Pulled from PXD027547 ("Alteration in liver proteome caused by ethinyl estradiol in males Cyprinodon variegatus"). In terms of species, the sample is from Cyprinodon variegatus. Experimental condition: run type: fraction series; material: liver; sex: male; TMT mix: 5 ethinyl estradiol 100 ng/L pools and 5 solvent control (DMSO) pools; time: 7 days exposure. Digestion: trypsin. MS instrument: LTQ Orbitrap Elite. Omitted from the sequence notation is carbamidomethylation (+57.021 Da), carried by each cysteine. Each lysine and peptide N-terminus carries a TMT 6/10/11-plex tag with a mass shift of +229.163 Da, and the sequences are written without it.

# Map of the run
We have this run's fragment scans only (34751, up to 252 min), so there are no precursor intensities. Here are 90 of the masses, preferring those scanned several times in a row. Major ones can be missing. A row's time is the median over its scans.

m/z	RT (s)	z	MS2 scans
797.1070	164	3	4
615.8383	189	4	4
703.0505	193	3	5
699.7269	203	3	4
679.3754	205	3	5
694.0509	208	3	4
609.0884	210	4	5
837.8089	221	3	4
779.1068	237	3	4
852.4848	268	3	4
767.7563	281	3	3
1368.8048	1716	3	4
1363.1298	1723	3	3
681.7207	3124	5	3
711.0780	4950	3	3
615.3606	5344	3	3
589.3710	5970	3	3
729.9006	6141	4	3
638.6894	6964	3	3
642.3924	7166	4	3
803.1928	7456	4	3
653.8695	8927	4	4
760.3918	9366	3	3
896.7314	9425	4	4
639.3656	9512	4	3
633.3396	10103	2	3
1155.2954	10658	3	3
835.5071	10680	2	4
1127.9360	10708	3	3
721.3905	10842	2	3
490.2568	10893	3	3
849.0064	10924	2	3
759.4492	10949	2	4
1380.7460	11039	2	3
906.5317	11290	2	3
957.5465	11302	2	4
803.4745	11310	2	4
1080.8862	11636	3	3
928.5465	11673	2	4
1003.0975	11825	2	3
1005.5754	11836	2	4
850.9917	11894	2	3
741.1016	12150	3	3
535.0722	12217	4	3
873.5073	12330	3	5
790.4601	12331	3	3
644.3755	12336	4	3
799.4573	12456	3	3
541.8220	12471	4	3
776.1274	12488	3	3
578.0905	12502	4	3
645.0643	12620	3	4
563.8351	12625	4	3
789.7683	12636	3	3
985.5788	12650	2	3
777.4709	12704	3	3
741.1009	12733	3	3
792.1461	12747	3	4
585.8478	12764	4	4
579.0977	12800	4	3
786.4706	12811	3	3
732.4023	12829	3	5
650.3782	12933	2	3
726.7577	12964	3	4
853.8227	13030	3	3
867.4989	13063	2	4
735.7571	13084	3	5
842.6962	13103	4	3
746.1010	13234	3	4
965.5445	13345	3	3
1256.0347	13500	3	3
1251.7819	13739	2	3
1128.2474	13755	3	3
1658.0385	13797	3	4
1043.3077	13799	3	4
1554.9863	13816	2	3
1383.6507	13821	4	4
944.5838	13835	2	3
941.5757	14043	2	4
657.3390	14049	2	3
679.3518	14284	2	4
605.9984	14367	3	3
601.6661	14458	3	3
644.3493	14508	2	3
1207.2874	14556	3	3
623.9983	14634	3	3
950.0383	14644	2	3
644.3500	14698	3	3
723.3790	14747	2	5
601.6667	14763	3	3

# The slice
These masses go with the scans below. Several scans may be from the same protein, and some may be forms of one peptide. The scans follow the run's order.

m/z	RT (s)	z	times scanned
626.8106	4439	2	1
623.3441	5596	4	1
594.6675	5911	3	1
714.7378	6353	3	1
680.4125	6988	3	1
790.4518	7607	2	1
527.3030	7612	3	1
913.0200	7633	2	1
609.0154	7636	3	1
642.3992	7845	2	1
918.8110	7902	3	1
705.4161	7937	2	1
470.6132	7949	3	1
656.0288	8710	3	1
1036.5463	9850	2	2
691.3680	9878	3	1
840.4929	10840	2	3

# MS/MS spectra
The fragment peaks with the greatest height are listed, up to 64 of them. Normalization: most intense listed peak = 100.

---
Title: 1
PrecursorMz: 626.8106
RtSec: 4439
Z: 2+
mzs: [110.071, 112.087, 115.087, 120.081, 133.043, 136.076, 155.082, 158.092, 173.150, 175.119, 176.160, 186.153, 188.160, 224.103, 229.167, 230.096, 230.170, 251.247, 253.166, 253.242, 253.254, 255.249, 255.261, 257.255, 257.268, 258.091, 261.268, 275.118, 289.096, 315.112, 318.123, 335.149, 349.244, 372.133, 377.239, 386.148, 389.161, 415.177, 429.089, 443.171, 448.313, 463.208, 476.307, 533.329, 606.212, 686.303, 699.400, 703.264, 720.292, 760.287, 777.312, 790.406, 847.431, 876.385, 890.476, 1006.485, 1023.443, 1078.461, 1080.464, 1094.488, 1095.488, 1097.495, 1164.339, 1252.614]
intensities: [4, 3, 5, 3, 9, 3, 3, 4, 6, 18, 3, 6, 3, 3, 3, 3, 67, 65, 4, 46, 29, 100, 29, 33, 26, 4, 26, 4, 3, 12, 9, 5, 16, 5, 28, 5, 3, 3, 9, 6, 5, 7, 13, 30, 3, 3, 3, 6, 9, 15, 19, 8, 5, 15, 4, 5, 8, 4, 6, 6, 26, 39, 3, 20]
Peptide matches: {"FVGPCGACR": "very strong"}
Source protein: Cytidine deaminase (A0A3Q2GE13)
Fragment annotation: 175.119 y1, 335.149 y2, 463.208 y4, 720.292 y6, 777.312 y7, 389.161 y7^2, 876.385 y8, 377.239 b1, 476.307 b2, 533.329 b3, 790.406 b5, 847.431 b6, 158.092 y1-17, 318.123 y2-17, 606.212 y5-17, 703.264 y6-17, 760.287 y7-17, 349.244 a1, 448.313 a2, 1252.614 parent, 289.096 CGA internal, 315.112 GPC internal, 372.133 GPCG internal, 386.148 PCGA internal, 112.087 R-17 immonium, 120.081 F immonium, 133.043 C(cam) immonium, 230.170 cleaved tag

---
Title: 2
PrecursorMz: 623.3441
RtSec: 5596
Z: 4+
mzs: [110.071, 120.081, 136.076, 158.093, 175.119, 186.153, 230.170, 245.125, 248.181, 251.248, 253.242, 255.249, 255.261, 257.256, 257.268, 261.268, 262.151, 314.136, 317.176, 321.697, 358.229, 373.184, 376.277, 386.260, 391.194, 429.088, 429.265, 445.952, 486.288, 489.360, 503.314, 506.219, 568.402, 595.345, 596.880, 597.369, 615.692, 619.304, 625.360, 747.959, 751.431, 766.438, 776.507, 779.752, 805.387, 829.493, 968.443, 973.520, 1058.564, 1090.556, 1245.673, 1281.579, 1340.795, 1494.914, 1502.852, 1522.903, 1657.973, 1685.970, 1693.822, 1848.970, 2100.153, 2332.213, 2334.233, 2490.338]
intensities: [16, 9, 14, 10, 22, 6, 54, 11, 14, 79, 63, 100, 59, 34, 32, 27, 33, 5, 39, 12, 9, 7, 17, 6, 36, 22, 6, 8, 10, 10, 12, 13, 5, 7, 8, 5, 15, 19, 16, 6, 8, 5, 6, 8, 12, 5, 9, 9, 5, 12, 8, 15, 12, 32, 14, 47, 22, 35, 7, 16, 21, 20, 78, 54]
Peptide matches: {"GAAGRPLKPSEYWLDESR": "very strong"}
Source protein: Thymopoietin b (A0A3Q2CQ06)
Fragment annotation: 175.119 y1, 262.151 y2, 391.194 y3, 506.219 y4, 619.304 y5, 805.387 y6, 968.443 y7, 1281.579 y10, 1848.970 y13, 358.229 b2, 429.265 b3, 486.288 b4, 321.697 b5^2, 1522.903 b11, 1685.970 b12, 2100.153 b15, 158.093 y1-17, 245.125 y2-17, 373.184 y3-18, 1058.564 y16-17^2, 625.360 b5-17, 596.880 b8-17^2, 1494.914 a11, 1657.973 a12, 1245.673 parent^2, 2490.338 parent, 314.136 PSE internal, 568.402 PLK internal, 136.076 Y immonium, 230.170 cleaved tag

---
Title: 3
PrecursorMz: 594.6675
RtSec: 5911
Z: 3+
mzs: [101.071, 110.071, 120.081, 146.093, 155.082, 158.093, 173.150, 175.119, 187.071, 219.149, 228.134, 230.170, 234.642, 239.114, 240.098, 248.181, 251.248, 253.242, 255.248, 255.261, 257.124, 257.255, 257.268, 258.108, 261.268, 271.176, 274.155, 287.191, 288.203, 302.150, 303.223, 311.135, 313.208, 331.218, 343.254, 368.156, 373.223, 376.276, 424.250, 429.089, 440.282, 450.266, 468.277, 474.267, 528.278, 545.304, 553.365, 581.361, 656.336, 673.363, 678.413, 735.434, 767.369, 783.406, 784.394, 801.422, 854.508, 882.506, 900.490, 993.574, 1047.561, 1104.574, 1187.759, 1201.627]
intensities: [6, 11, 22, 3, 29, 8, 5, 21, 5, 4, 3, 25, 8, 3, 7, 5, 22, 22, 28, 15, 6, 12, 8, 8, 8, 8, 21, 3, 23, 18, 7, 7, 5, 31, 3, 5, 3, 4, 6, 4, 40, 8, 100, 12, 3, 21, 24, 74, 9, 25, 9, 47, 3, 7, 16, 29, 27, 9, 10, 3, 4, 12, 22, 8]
Peptide matches: {"THLPGFVQQAGELR": "very strong"}
Source protein: Peroxiredoxin-5 (A0A3Q2E111)
Fragment annotation: 175.119 y1, 288.203 y2, 474.267 y4, 545.304 y5, 673.363 y6, 801.422 y7, 900.490 y8, 1047.561 y9, 1104.574 y10, 1201.627 y11, 331.218 b1, 468.277 b2, 234.642 b2^2, 581.361 b3, 678.413 b4, 735.434 b5, 882.506 b6, 158.093 y1-17, 271.176 y2-17, 528.278 y5-17, 656.336 y6-17, 783.406 y7-18, 784.394 y7-17, 450.266 b2-18, 303.223 a1, 440.282 a2, 553.365 a3, 854.508 a6, 155.082 PG internal, 187.071 GE internal, 228.134 VQ internal, 240.098 AGE-18 internal, 257.124 QQ internal, 258.108 AGE internal, 302.150 PGF internal, 101.071 Q immonium, 110.071 H immonium, 120.081 F immonium, 230.170 cleaved tag

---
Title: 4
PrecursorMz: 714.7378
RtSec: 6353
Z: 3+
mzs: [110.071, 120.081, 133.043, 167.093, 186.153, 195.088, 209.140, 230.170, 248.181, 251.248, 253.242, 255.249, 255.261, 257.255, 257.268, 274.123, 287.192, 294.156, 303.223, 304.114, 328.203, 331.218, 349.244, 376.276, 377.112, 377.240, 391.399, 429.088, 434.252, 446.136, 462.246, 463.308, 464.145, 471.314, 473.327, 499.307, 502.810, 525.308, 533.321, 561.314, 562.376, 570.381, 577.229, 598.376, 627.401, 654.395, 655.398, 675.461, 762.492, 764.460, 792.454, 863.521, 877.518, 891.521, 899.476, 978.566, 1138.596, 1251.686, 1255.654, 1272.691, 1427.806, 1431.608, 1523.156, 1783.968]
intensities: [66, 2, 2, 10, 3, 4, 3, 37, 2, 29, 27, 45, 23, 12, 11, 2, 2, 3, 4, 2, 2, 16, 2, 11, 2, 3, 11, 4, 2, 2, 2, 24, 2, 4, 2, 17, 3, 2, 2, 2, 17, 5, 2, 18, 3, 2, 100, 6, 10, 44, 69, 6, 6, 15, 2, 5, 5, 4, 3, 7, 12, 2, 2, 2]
Peptide matches: {"TPAVGHVLCTDSLVSK": "very strong"}
Source protein: Succinate-semialdehyde dehydrogenase, mitochondrial (A0A3Q2E5H8)
Fragment annotation: 376.276 y1, 463.308 y2, 562.376 y3, 675.461 y4, 762.492 y5, 877.518 y6, 978.566 y7, 1138.596 y8, 1251.686 y9, 331.218 b1, 499.307 b3, 598.376 b4, 655.398 b5, 792.454 b6, 891.521 b7, 502.810 b8^2, 303.223 a1, 471.314 a3, 570.381 a4, 627.401 a5, 764.460 a6, 167.093 GH-28 internal, 195.088 GH internal, 274.123 LC internal, 294.156 VGH internal, 304.114 TDS internal, 377.112 CTD internal, 462.246 PAVGH internal, 464.145 CTDS internal, 561.314 PAVGHV internal, 110.071 H immonium, 133.043 C(cam) immonium, 230.170 cleaved tag

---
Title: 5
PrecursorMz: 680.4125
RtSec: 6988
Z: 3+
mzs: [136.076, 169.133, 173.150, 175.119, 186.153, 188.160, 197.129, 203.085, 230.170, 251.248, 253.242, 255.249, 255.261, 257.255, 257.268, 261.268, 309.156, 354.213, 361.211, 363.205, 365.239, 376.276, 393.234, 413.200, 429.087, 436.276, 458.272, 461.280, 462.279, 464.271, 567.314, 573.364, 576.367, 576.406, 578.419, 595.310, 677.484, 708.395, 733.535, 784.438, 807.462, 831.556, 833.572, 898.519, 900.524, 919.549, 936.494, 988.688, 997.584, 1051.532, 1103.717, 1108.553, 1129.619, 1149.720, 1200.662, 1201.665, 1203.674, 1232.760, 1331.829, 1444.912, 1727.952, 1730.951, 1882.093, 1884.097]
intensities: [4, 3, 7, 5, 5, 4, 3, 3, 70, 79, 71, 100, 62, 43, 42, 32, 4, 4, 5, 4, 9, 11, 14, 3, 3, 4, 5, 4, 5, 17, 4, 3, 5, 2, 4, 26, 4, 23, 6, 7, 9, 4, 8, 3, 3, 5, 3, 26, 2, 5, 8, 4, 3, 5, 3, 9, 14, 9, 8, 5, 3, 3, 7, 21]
Peptide matches: {"YAMLVEDGVVKK": "very strong"}
Source protein: Peroxiredoxin-5 (A0A3Q2E111)
Fragment annotation: 376.276 y1, 733.535 y2, 988.688 y5, 1103.717 y6, 1232.760 y7, 1331.829 y8, 1444.912 y9, 393.234 b1, 464.271 b2, 595.310 b3, 708.395 b4, 807.462 b5, 1051.532 b7, 1108.553 b8, 365.239 a1, 436.276 a2, 567.314 a3, 136.076 Y immonium, 230.170 cleaved tag

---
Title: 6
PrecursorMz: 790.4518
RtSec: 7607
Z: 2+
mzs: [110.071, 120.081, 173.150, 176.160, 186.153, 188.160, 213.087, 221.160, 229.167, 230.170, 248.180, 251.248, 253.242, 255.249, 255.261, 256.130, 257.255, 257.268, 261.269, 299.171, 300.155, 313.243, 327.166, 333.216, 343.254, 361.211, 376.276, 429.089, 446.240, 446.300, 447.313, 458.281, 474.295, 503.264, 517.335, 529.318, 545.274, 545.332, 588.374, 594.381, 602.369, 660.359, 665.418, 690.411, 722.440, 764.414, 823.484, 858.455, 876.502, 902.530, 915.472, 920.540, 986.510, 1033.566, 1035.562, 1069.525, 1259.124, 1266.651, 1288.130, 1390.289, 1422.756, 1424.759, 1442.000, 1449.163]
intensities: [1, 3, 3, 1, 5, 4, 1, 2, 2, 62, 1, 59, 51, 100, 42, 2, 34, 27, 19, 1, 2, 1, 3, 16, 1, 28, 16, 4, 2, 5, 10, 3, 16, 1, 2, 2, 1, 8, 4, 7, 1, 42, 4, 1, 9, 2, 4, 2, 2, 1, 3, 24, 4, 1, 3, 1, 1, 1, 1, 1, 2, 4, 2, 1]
Peptide matches: {"MLADPTGAFAK": "very strong"}
Source protein: Peroxiredoxin-5 (A0A3Q2E111)
Fragment annotation: 376.276 y1, 447.313 y2, 594.381 y3, 665.418 y4, 722.440 y5, 823.484 y6, 920.540 y7, 1035.562 y8, 361.211 b1, 474.295 b2, 545.332 b3, 660.359 b4, 858.455 b6, 915.472 b7, 986.510 b8, 902.530 y7-18, 333.216 a1, 446.300 a2, 517.335 a3, 256.130 PTG internal, 300.155 LAD internal, 327.166 PTGA internal, 545.274 PTGAFA internal, 120.081 F immonium, 230.170 cleaved tag

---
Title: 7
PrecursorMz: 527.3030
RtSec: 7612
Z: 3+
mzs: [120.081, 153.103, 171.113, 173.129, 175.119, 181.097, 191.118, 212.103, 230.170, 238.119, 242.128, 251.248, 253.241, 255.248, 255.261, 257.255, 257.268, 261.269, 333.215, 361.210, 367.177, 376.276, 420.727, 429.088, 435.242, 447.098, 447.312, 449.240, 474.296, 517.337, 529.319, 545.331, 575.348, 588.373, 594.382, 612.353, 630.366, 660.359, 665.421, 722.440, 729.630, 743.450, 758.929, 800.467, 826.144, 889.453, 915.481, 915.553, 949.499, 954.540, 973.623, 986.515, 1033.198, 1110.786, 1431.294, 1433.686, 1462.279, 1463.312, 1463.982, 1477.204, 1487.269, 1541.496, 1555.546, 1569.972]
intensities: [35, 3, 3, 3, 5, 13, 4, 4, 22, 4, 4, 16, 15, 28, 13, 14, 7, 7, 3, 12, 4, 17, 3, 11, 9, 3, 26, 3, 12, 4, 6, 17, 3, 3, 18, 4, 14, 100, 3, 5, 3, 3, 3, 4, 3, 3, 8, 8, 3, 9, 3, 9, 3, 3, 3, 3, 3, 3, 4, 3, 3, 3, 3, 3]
The same neutral mass as scan 6, at another charge and at about the same time. The peaks in common include that scan's b4, b7, b8, y1, y2, y3, y4 and y5.
Peptide matches: {"MLADPTGAFAK": "very strong"}
Source protein: Peroxiredoxin-5 (A0A3Q2E111)
Fragment annotation: 376.276 y1, 447.312 y2, 594.382 y3, 665.421 y4, 333.215 y4^2, 722.440 y5, 361.210 b1, 474.296 b2, 545.331 b3, 660.359 b4, 915.481 b7, 986.515 b8, 517.337 a3, 120.081 F immonium, 230.170 cleaved tag

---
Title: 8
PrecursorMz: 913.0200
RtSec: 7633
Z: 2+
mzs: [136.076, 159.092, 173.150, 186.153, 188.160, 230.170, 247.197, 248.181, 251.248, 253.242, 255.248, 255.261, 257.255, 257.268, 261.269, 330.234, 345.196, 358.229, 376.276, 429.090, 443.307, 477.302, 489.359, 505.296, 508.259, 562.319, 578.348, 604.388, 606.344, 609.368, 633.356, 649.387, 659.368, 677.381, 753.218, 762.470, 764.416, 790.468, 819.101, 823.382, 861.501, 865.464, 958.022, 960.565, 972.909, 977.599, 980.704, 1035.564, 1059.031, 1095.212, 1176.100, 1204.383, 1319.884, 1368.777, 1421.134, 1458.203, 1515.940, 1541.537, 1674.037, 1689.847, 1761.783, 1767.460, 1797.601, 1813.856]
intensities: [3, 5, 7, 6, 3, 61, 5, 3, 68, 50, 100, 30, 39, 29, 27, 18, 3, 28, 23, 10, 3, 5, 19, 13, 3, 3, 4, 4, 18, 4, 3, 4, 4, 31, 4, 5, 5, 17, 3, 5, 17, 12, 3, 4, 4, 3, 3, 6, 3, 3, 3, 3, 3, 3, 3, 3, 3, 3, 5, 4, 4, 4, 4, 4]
Peptide matches: {"QFTAIAVTCDIK": "very strong"}
Source protein: Cytidine deaminase (A0A3Q2GE13)
Fragment annotation: 376.276 y1, 489.359 y2, 604.388 y3, 764.416 y4, 865.464 y5, 1035.564 y7, 358.229 b1, 505.296 b2, 606.344 b3, 677.381 b4, 790.468 b5, 861.501 b6, 960.565 b7, 659.368 b4-18, 330.234 a1, 477.302 a2, 578.348 a3, 649.387 a4, 762.470 a5, 230.170 cleaved tag

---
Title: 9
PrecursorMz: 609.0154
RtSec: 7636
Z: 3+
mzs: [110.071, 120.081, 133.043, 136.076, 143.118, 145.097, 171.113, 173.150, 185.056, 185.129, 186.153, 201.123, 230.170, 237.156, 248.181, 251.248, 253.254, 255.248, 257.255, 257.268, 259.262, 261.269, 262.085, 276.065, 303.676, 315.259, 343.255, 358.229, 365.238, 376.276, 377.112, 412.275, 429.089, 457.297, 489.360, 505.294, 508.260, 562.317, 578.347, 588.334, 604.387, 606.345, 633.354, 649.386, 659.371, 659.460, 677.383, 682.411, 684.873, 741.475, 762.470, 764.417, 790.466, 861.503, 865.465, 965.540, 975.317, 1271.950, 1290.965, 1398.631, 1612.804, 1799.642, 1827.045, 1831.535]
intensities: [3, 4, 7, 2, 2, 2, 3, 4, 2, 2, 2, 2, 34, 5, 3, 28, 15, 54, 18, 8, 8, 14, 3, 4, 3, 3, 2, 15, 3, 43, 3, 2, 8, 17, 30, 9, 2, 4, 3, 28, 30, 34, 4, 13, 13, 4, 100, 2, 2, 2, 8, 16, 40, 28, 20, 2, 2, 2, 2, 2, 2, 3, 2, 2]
The same neutral mass as scan 8, in a different charge state and at about the same time. Shared peaks include that scan's b4, b5, b6, y1, y2, y3, y4 and y5.
Peptide matches: {"QFTAIAVTCDIK": "very strong"}
Source protein: Cytidine deaminase (A0A3Q2GE13)
Fragment annotation: 376.276 y1, 489.360 y2, 604.387 y3, 764.417 y4, 865.465 y5, 358.229 b1, 505.294 b2, 606.345 b3, 677.383 b4, 790.466 b5, 861.503 b6, 588.334 b3-18, 659.371 b4-18, 578.347 a3, 649.386 a4, 762.470 a5, 143.118 AV-28 internal, 171.113 AV internal, 185.129 AI internal, 201.123 VT internal, 262.085 TC internal, 276.065 CD internal, 377.112 TCD internal, 120.081 F immonium, 133.043 C(cam) immonium, 230.170 cleaved tag

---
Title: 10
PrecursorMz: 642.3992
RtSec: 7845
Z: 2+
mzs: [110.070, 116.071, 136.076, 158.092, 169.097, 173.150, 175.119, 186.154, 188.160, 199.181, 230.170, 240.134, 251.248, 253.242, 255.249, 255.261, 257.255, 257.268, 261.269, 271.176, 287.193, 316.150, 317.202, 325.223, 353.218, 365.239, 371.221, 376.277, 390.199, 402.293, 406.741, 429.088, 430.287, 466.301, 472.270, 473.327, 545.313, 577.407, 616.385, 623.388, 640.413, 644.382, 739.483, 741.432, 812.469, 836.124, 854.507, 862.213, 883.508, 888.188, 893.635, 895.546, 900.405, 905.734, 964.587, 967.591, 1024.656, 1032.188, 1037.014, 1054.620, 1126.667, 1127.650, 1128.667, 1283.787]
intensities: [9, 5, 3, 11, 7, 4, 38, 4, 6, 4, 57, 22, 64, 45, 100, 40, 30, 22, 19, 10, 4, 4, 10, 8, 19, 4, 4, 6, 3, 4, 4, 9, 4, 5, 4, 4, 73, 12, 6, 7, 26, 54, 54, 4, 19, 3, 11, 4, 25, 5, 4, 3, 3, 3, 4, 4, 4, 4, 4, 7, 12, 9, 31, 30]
Peptide matches: {"SLDVPAALLR": "very strong"}
Source protein: Succinate-semialdehyde dehydrogenase, mitochondrial (A0A3Q2E5H8)
Fragment annotation: 175.119 y1, 640.413 y6, 739.483 y7, 854.507 y8, 967.591 y9, 317.202 b1, 430.287 b2, 545.313 b3, 644.382 b4, 741.432 b5, 812.469 b6, 883.508 b7, 158.092 y1-17, 271.176 y2-17, 623.388 y6-17, 402.293 a2, 616.385 a4, 1283.787 parent, 240.134 PAA internal, 353.218 PAAL internal, 466.301 PAALL internal, 230.170 cleaved tag

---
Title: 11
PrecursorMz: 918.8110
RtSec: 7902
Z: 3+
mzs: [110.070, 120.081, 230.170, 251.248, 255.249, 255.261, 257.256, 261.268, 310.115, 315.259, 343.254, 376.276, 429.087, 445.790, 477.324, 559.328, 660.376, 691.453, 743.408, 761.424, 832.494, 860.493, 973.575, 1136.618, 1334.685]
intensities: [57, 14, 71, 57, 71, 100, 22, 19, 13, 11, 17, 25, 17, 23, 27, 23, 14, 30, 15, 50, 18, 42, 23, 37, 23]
Peptide matches: {"LTDTTVIGCSGFHGDCLTLTK": "very strong"}
Source protein: Proteasome subunit beta (A0A3Q2CSY2)
Fragment annotation: 376.276 y1, 477.324 y2, 691.453 y4, 1136.618 y8, 343.254 b1, 559.328 b3, 660.376 b4, 761.424 b5, 860.493 b6, 973.575 b7, 1334.685 b11, 743.408 b5-18, 315.259 a1, 832.494 a6, 310.115 HGD internal, 110.070 H immonium, 120.081 F immonium, 230.170 cleaved tag

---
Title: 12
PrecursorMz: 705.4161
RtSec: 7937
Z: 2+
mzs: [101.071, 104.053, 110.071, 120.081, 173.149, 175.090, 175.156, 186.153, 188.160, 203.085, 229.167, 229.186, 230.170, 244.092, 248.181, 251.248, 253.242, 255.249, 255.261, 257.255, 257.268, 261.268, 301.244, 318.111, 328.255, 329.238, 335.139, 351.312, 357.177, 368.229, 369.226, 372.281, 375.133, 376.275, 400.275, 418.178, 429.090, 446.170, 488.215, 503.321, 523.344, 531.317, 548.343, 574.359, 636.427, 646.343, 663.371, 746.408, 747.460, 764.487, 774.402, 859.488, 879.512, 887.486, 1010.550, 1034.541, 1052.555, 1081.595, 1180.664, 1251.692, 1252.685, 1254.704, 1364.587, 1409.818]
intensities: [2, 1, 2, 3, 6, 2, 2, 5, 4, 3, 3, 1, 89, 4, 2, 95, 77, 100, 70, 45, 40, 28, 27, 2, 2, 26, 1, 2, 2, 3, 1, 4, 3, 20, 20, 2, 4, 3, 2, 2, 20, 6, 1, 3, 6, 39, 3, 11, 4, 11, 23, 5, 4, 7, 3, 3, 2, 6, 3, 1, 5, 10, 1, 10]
Peptide matches: {"VAMDQLFK": "very strong"}
Source protein: Peroxiredoxin-5 (A0A3Q2E111)
Fragment annotation: 376.275 y1, 523.344 y2, 636.427 y3, 764.487 y4, 879.512 y5, 1010.550 y6, 1081.595 y7, 329.238 b1, 400.275 b2, 531.317 b3, 646.343 b4, 774.402 b5, 887.486 b6, 747.460 y4-17, 301.244 a1, 372.281 a2, 503.321 a3, 746.408 a5, 859.488 a6, 1409.818 parent, 318.111 AMD internal, 357.177 DQL internal, 375.133 MDQ internal, 446.170 AMDQ internal, 488.215 MDQL internal, 101.071 Q immonium, 104.053 M immonium, 120.081 F immonium, 230.170 cleaved tag

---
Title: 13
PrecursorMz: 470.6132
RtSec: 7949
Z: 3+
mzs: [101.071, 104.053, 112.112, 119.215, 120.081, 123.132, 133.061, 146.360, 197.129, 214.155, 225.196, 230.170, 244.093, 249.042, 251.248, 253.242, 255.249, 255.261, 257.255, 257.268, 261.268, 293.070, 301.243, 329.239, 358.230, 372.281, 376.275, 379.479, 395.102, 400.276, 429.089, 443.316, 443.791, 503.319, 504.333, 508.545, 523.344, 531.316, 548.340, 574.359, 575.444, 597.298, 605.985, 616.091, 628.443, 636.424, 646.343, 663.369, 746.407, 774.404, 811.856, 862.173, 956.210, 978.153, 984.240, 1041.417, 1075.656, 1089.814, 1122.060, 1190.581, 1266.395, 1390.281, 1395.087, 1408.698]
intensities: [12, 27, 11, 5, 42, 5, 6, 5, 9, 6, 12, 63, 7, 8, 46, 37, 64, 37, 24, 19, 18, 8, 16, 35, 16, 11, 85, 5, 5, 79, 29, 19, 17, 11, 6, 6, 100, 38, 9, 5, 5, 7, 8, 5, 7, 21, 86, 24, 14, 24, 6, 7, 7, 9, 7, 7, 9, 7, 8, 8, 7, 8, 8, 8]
The same neutral mass as scan 12, at another charge and at about the same time. Shared peaks include scan 12's b1, b2, b3, b4, b5, y1, y2 and y3.
Peptide matches: {"VAMDQLFK": "very strong"}
Source protein: Peroxiredoxin-5 (A0A3Q2E111)
Fragment annotation: 376.275 y1, 523.344 y2, 636.424 y3, 329.239 b1, 400.276 b2, 531.316 b3, 646.343 b4, 774.404 b5, 301.243 a1, 372.281 a2, 503.319 a3, 746.407 a5, 244.093 DQ internal, 101.071 Q immonium, 104.053 M immonium, 120.081 F immonium, 230.170 cleaved tag

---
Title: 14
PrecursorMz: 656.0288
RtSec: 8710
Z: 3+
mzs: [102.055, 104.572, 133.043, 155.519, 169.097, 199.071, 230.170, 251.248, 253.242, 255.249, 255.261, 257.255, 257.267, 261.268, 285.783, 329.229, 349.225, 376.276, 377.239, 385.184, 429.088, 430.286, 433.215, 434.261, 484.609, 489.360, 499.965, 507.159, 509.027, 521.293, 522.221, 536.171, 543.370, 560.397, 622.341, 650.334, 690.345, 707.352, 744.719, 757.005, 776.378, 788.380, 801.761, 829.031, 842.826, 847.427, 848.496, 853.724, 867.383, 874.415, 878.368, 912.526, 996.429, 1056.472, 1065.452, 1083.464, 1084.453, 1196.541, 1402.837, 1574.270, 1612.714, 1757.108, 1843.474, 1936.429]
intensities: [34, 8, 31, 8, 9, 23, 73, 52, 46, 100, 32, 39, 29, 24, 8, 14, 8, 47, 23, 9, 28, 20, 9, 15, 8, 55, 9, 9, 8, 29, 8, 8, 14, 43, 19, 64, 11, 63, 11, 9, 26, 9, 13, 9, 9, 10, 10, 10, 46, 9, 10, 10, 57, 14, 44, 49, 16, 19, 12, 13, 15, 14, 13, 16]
Peptide matches: {"FGSEGCESLIPALK": "moderate"}
Fragment annotation: 376.276 y1, 489.360 y2, 560.397 y3, 329.229 y4^2, 377.239 b1, 434.261 b2, 521.293 b3, 650.334 b4, 707.352 b5, 867.383 b6, 996.429 b7, 1083.464 b8, 1196.541 b9, 543.370 y3-17, 1065.452 b8-18, 622.341 a4, 102.055 E immonium, 133.043 C(cam) immonium, 230.170 cleaved tag

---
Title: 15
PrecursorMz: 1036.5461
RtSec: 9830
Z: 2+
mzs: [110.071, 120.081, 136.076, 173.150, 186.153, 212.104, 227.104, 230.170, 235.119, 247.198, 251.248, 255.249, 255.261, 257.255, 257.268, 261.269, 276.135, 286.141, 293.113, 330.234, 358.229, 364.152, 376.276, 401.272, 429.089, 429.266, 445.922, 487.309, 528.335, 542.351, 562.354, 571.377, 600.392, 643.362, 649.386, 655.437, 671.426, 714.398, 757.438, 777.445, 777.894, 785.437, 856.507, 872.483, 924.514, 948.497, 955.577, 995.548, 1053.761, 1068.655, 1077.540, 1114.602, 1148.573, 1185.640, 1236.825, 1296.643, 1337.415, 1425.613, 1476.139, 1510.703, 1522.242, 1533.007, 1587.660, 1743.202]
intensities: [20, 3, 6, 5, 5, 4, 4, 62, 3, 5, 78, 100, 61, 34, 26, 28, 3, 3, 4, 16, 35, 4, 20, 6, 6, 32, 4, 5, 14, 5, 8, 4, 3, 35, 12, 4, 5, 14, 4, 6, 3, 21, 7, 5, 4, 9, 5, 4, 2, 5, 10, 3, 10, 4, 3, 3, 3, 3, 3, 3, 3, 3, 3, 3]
Peptide matches: {"QAVDAAYEAFQSWK": "very strong"}
Source protein: Succinate-semialdehyde dehydrogenase, mitochondrial (A0A3Q2E5H8)
Fragment annotation: 376.276 y1, 562.354 y2, 649.386 y3, 777.445 y4, 924.514 y5, 995.548 y6, 358.229 b1, 429.266 b2, 528.335 b3, 643.362 b4, 714.398 b5, 785.437 b6, 948.497 b7, 1077.540 b8, 1148.573 b9, 330.234 a1, 401.272 a2, 757.438 a6, 286.141 AVD internal, 364.152 AYE internal, 120.081 F immonium, 136.076 Y immonium, 230.170 cleaved tag

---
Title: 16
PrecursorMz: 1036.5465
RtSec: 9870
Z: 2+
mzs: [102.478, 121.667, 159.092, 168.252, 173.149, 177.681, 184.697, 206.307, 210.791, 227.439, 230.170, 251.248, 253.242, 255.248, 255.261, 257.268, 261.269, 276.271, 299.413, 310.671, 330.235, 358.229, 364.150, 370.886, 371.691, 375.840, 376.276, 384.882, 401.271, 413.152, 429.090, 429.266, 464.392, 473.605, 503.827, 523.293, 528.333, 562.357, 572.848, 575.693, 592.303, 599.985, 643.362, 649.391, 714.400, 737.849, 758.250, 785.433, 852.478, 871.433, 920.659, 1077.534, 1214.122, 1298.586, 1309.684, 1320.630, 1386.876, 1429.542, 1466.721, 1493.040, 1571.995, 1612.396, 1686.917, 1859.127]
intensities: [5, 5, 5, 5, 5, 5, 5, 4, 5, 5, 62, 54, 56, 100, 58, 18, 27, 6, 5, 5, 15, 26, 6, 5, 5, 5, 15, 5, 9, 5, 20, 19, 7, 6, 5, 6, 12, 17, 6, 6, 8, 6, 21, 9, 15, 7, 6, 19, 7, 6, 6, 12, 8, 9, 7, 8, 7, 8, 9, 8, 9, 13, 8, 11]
Same precursor as scan 15. Recurring here: scan 15's b3, b4, b5, b6, b8, y1, y2 and y3.
Peptide matches: {"QAVDAAYEAFQSWK": "very strong"}
Source protein: Succinate-semialdehyde dehydrogenase, mitochondrial (A0A3Q2E5H8)
Fragment annotation: 376.276 y1, 562.357 y2, 649.391 y3, 358.229 b1, 429.266 b2, 528.333 b3, 643.362 b4, 714.400 b5, 785.433 b6, 1077.534 b8, 330.235 a1, 401.271 a2, 364.150 AYE internal, 159.092 W immonium, 230.170 cleaved tag

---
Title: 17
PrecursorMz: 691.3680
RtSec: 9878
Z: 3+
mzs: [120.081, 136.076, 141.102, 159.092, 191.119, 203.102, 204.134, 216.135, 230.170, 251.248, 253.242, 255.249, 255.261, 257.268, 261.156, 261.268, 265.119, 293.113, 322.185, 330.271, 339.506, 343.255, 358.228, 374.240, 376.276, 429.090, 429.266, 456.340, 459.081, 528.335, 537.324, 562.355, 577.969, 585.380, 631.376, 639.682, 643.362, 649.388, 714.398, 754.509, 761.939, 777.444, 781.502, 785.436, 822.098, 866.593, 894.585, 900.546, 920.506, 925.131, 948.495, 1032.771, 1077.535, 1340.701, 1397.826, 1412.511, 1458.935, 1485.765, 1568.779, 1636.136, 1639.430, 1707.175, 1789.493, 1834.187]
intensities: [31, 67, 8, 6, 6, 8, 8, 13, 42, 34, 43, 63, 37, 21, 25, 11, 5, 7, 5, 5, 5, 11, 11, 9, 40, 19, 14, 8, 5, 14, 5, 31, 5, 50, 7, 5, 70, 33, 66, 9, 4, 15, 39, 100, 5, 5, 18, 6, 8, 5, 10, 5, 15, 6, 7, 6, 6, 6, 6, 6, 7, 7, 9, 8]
Same neutral mass as scan 16, at another charge and at about the same time. The peaks in common include that scan's b3, b4, b5, b6, b8, y1, y2 and y3.
Peptide matches: {"QAVDAAYEAFQSWK": "very strong"}
Source protein: Succinate-semialdehyde dehydrogenase, mitochondrial (A0A3Q2E5H8)
Fragment annotation: 376.276 y1, 562.355 y2, 649.388 y3, 777.444 y4, 358.228 b1, 429.266 b2, 528.335 b3, 643.362 b4, 714.398 b5, 785.436 b6, 948.495 b7, 1077.535 b8, 631.376 y3-18, 920.506 a7, 265.119 YE-28 internal, 293.113 YE internal, 120.081 F immonium, 136.076 Y immonium, 159.092 W immonium, 230.170 cleaved tag

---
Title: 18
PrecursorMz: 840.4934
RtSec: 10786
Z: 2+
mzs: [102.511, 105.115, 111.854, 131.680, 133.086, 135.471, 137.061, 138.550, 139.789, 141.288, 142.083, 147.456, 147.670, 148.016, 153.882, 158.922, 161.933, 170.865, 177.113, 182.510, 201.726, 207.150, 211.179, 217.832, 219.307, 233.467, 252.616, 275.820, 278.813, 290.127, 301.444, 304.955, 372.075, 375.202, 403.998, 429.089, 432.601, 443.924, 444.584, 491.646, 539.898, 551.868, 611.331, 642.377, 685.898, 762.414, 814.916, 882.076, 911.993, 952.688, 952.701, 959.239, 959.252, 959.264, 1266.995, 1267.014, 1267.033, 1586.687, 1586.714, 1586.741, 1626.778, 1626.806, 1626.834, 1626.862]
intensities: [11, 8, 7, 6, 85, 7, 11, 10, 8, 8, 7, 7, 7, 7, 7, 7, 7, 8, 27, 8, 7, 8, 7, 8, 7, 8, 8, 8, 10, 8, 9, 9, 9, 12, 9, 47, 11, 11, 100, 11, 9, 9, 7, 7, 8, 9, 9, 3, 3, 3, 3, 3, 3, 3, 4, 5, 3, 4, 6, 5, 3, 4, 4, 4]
Peptide matches: none found

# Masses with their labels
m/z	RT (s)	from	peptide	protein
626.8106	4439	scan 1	FVGPCGACR	Cytidine deaminase (A0A3Q2GE13)
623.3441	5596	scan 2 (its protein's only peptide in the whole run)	GAAGRPLKPSEYWLDESR	Thymopoietin b (A0A3Q2CQ06) (rests on one peptide)
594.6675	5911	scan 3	THLPGFVQQAGELR	Peroxiredoxin-5 (A0A3Q2E111)
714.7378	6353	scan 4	TPAVGHVLCTDSLVSK	Succinate-semialdehyde dehydrogenase, mitochondrial (A0A3Q2E5H8)
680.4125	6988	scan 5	YAMLVEDGVVKK	Peroxiredoxin-5 (A0A3Q2E111)
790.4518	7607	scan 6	MLADPTGAFAK	Peroxiredoxin-5 (A0A3Q2E111)
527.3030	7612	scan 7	MLADPTGAFAK	Peroxiredoxin-5 (A0A3Q2E111)
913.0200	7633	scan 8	QFTAIAVTCDIK	Cytidine deaminase (A0A3Q2GE13)
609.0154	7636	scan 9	QFTAIAVTCDIK	Cytidine deaminase (A0A3Q2GE13)
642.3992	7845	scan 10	SLDVPAALLR	Succinate-semialdehyde dehydrogenase, mitochondrial (A0A3Q2E5H8)
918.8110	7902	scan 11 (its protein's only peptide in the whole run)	LTDTTVIGCSGFHGDCLTLTK	Proteasome subunit beta (A0A3Q2CSY2) (rests on one peptide)
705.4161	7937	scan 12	VAMDQLFK	Peroxiredoxin-5 (A0A3Q2E111)
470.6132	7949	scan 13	VAMDQLFK	Peroxiredoxin-5 (A0A3Q2E111)
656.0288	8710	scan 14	FGSEGCESLIPALK (uncertain)	-
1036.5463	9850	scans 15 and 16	QAVDAAYEAFQSWK	Succinate-semialdehyde dehydrogenase, mitochondrial (A0A3Q2E5H8)
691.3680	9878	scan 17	QAVDAAYEAFQSWK	Succinate-semialdehyde dehydrogenase, mitochondrial (A0A3Q2E5H8)
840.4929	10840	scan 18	unknown	-

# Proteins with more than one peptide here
- Scans 1, 8 and 9: 2 peptides of Cytidine deaminase (A0A3Q2GE13). These scans cover residues 75-86 and 89-97 of its 139 residues.
- Scans 3, 5, 6, 7, 12 and 13: 4 peptides of Peroxiredoxin-5 (A0A3Q2E111). These scans cover residues 51-58, 78-91, 124-134 and 157-168 of its 190 residues.
- Scans 4, 10, 15, 16 and 17: 3 peptides of Succinate-semialdehyde dehydrogenase, mitochondrial (A0A3Q2E5H8). These scans cover residues 29-38, 78-91 and 242-257 of its 475 residues.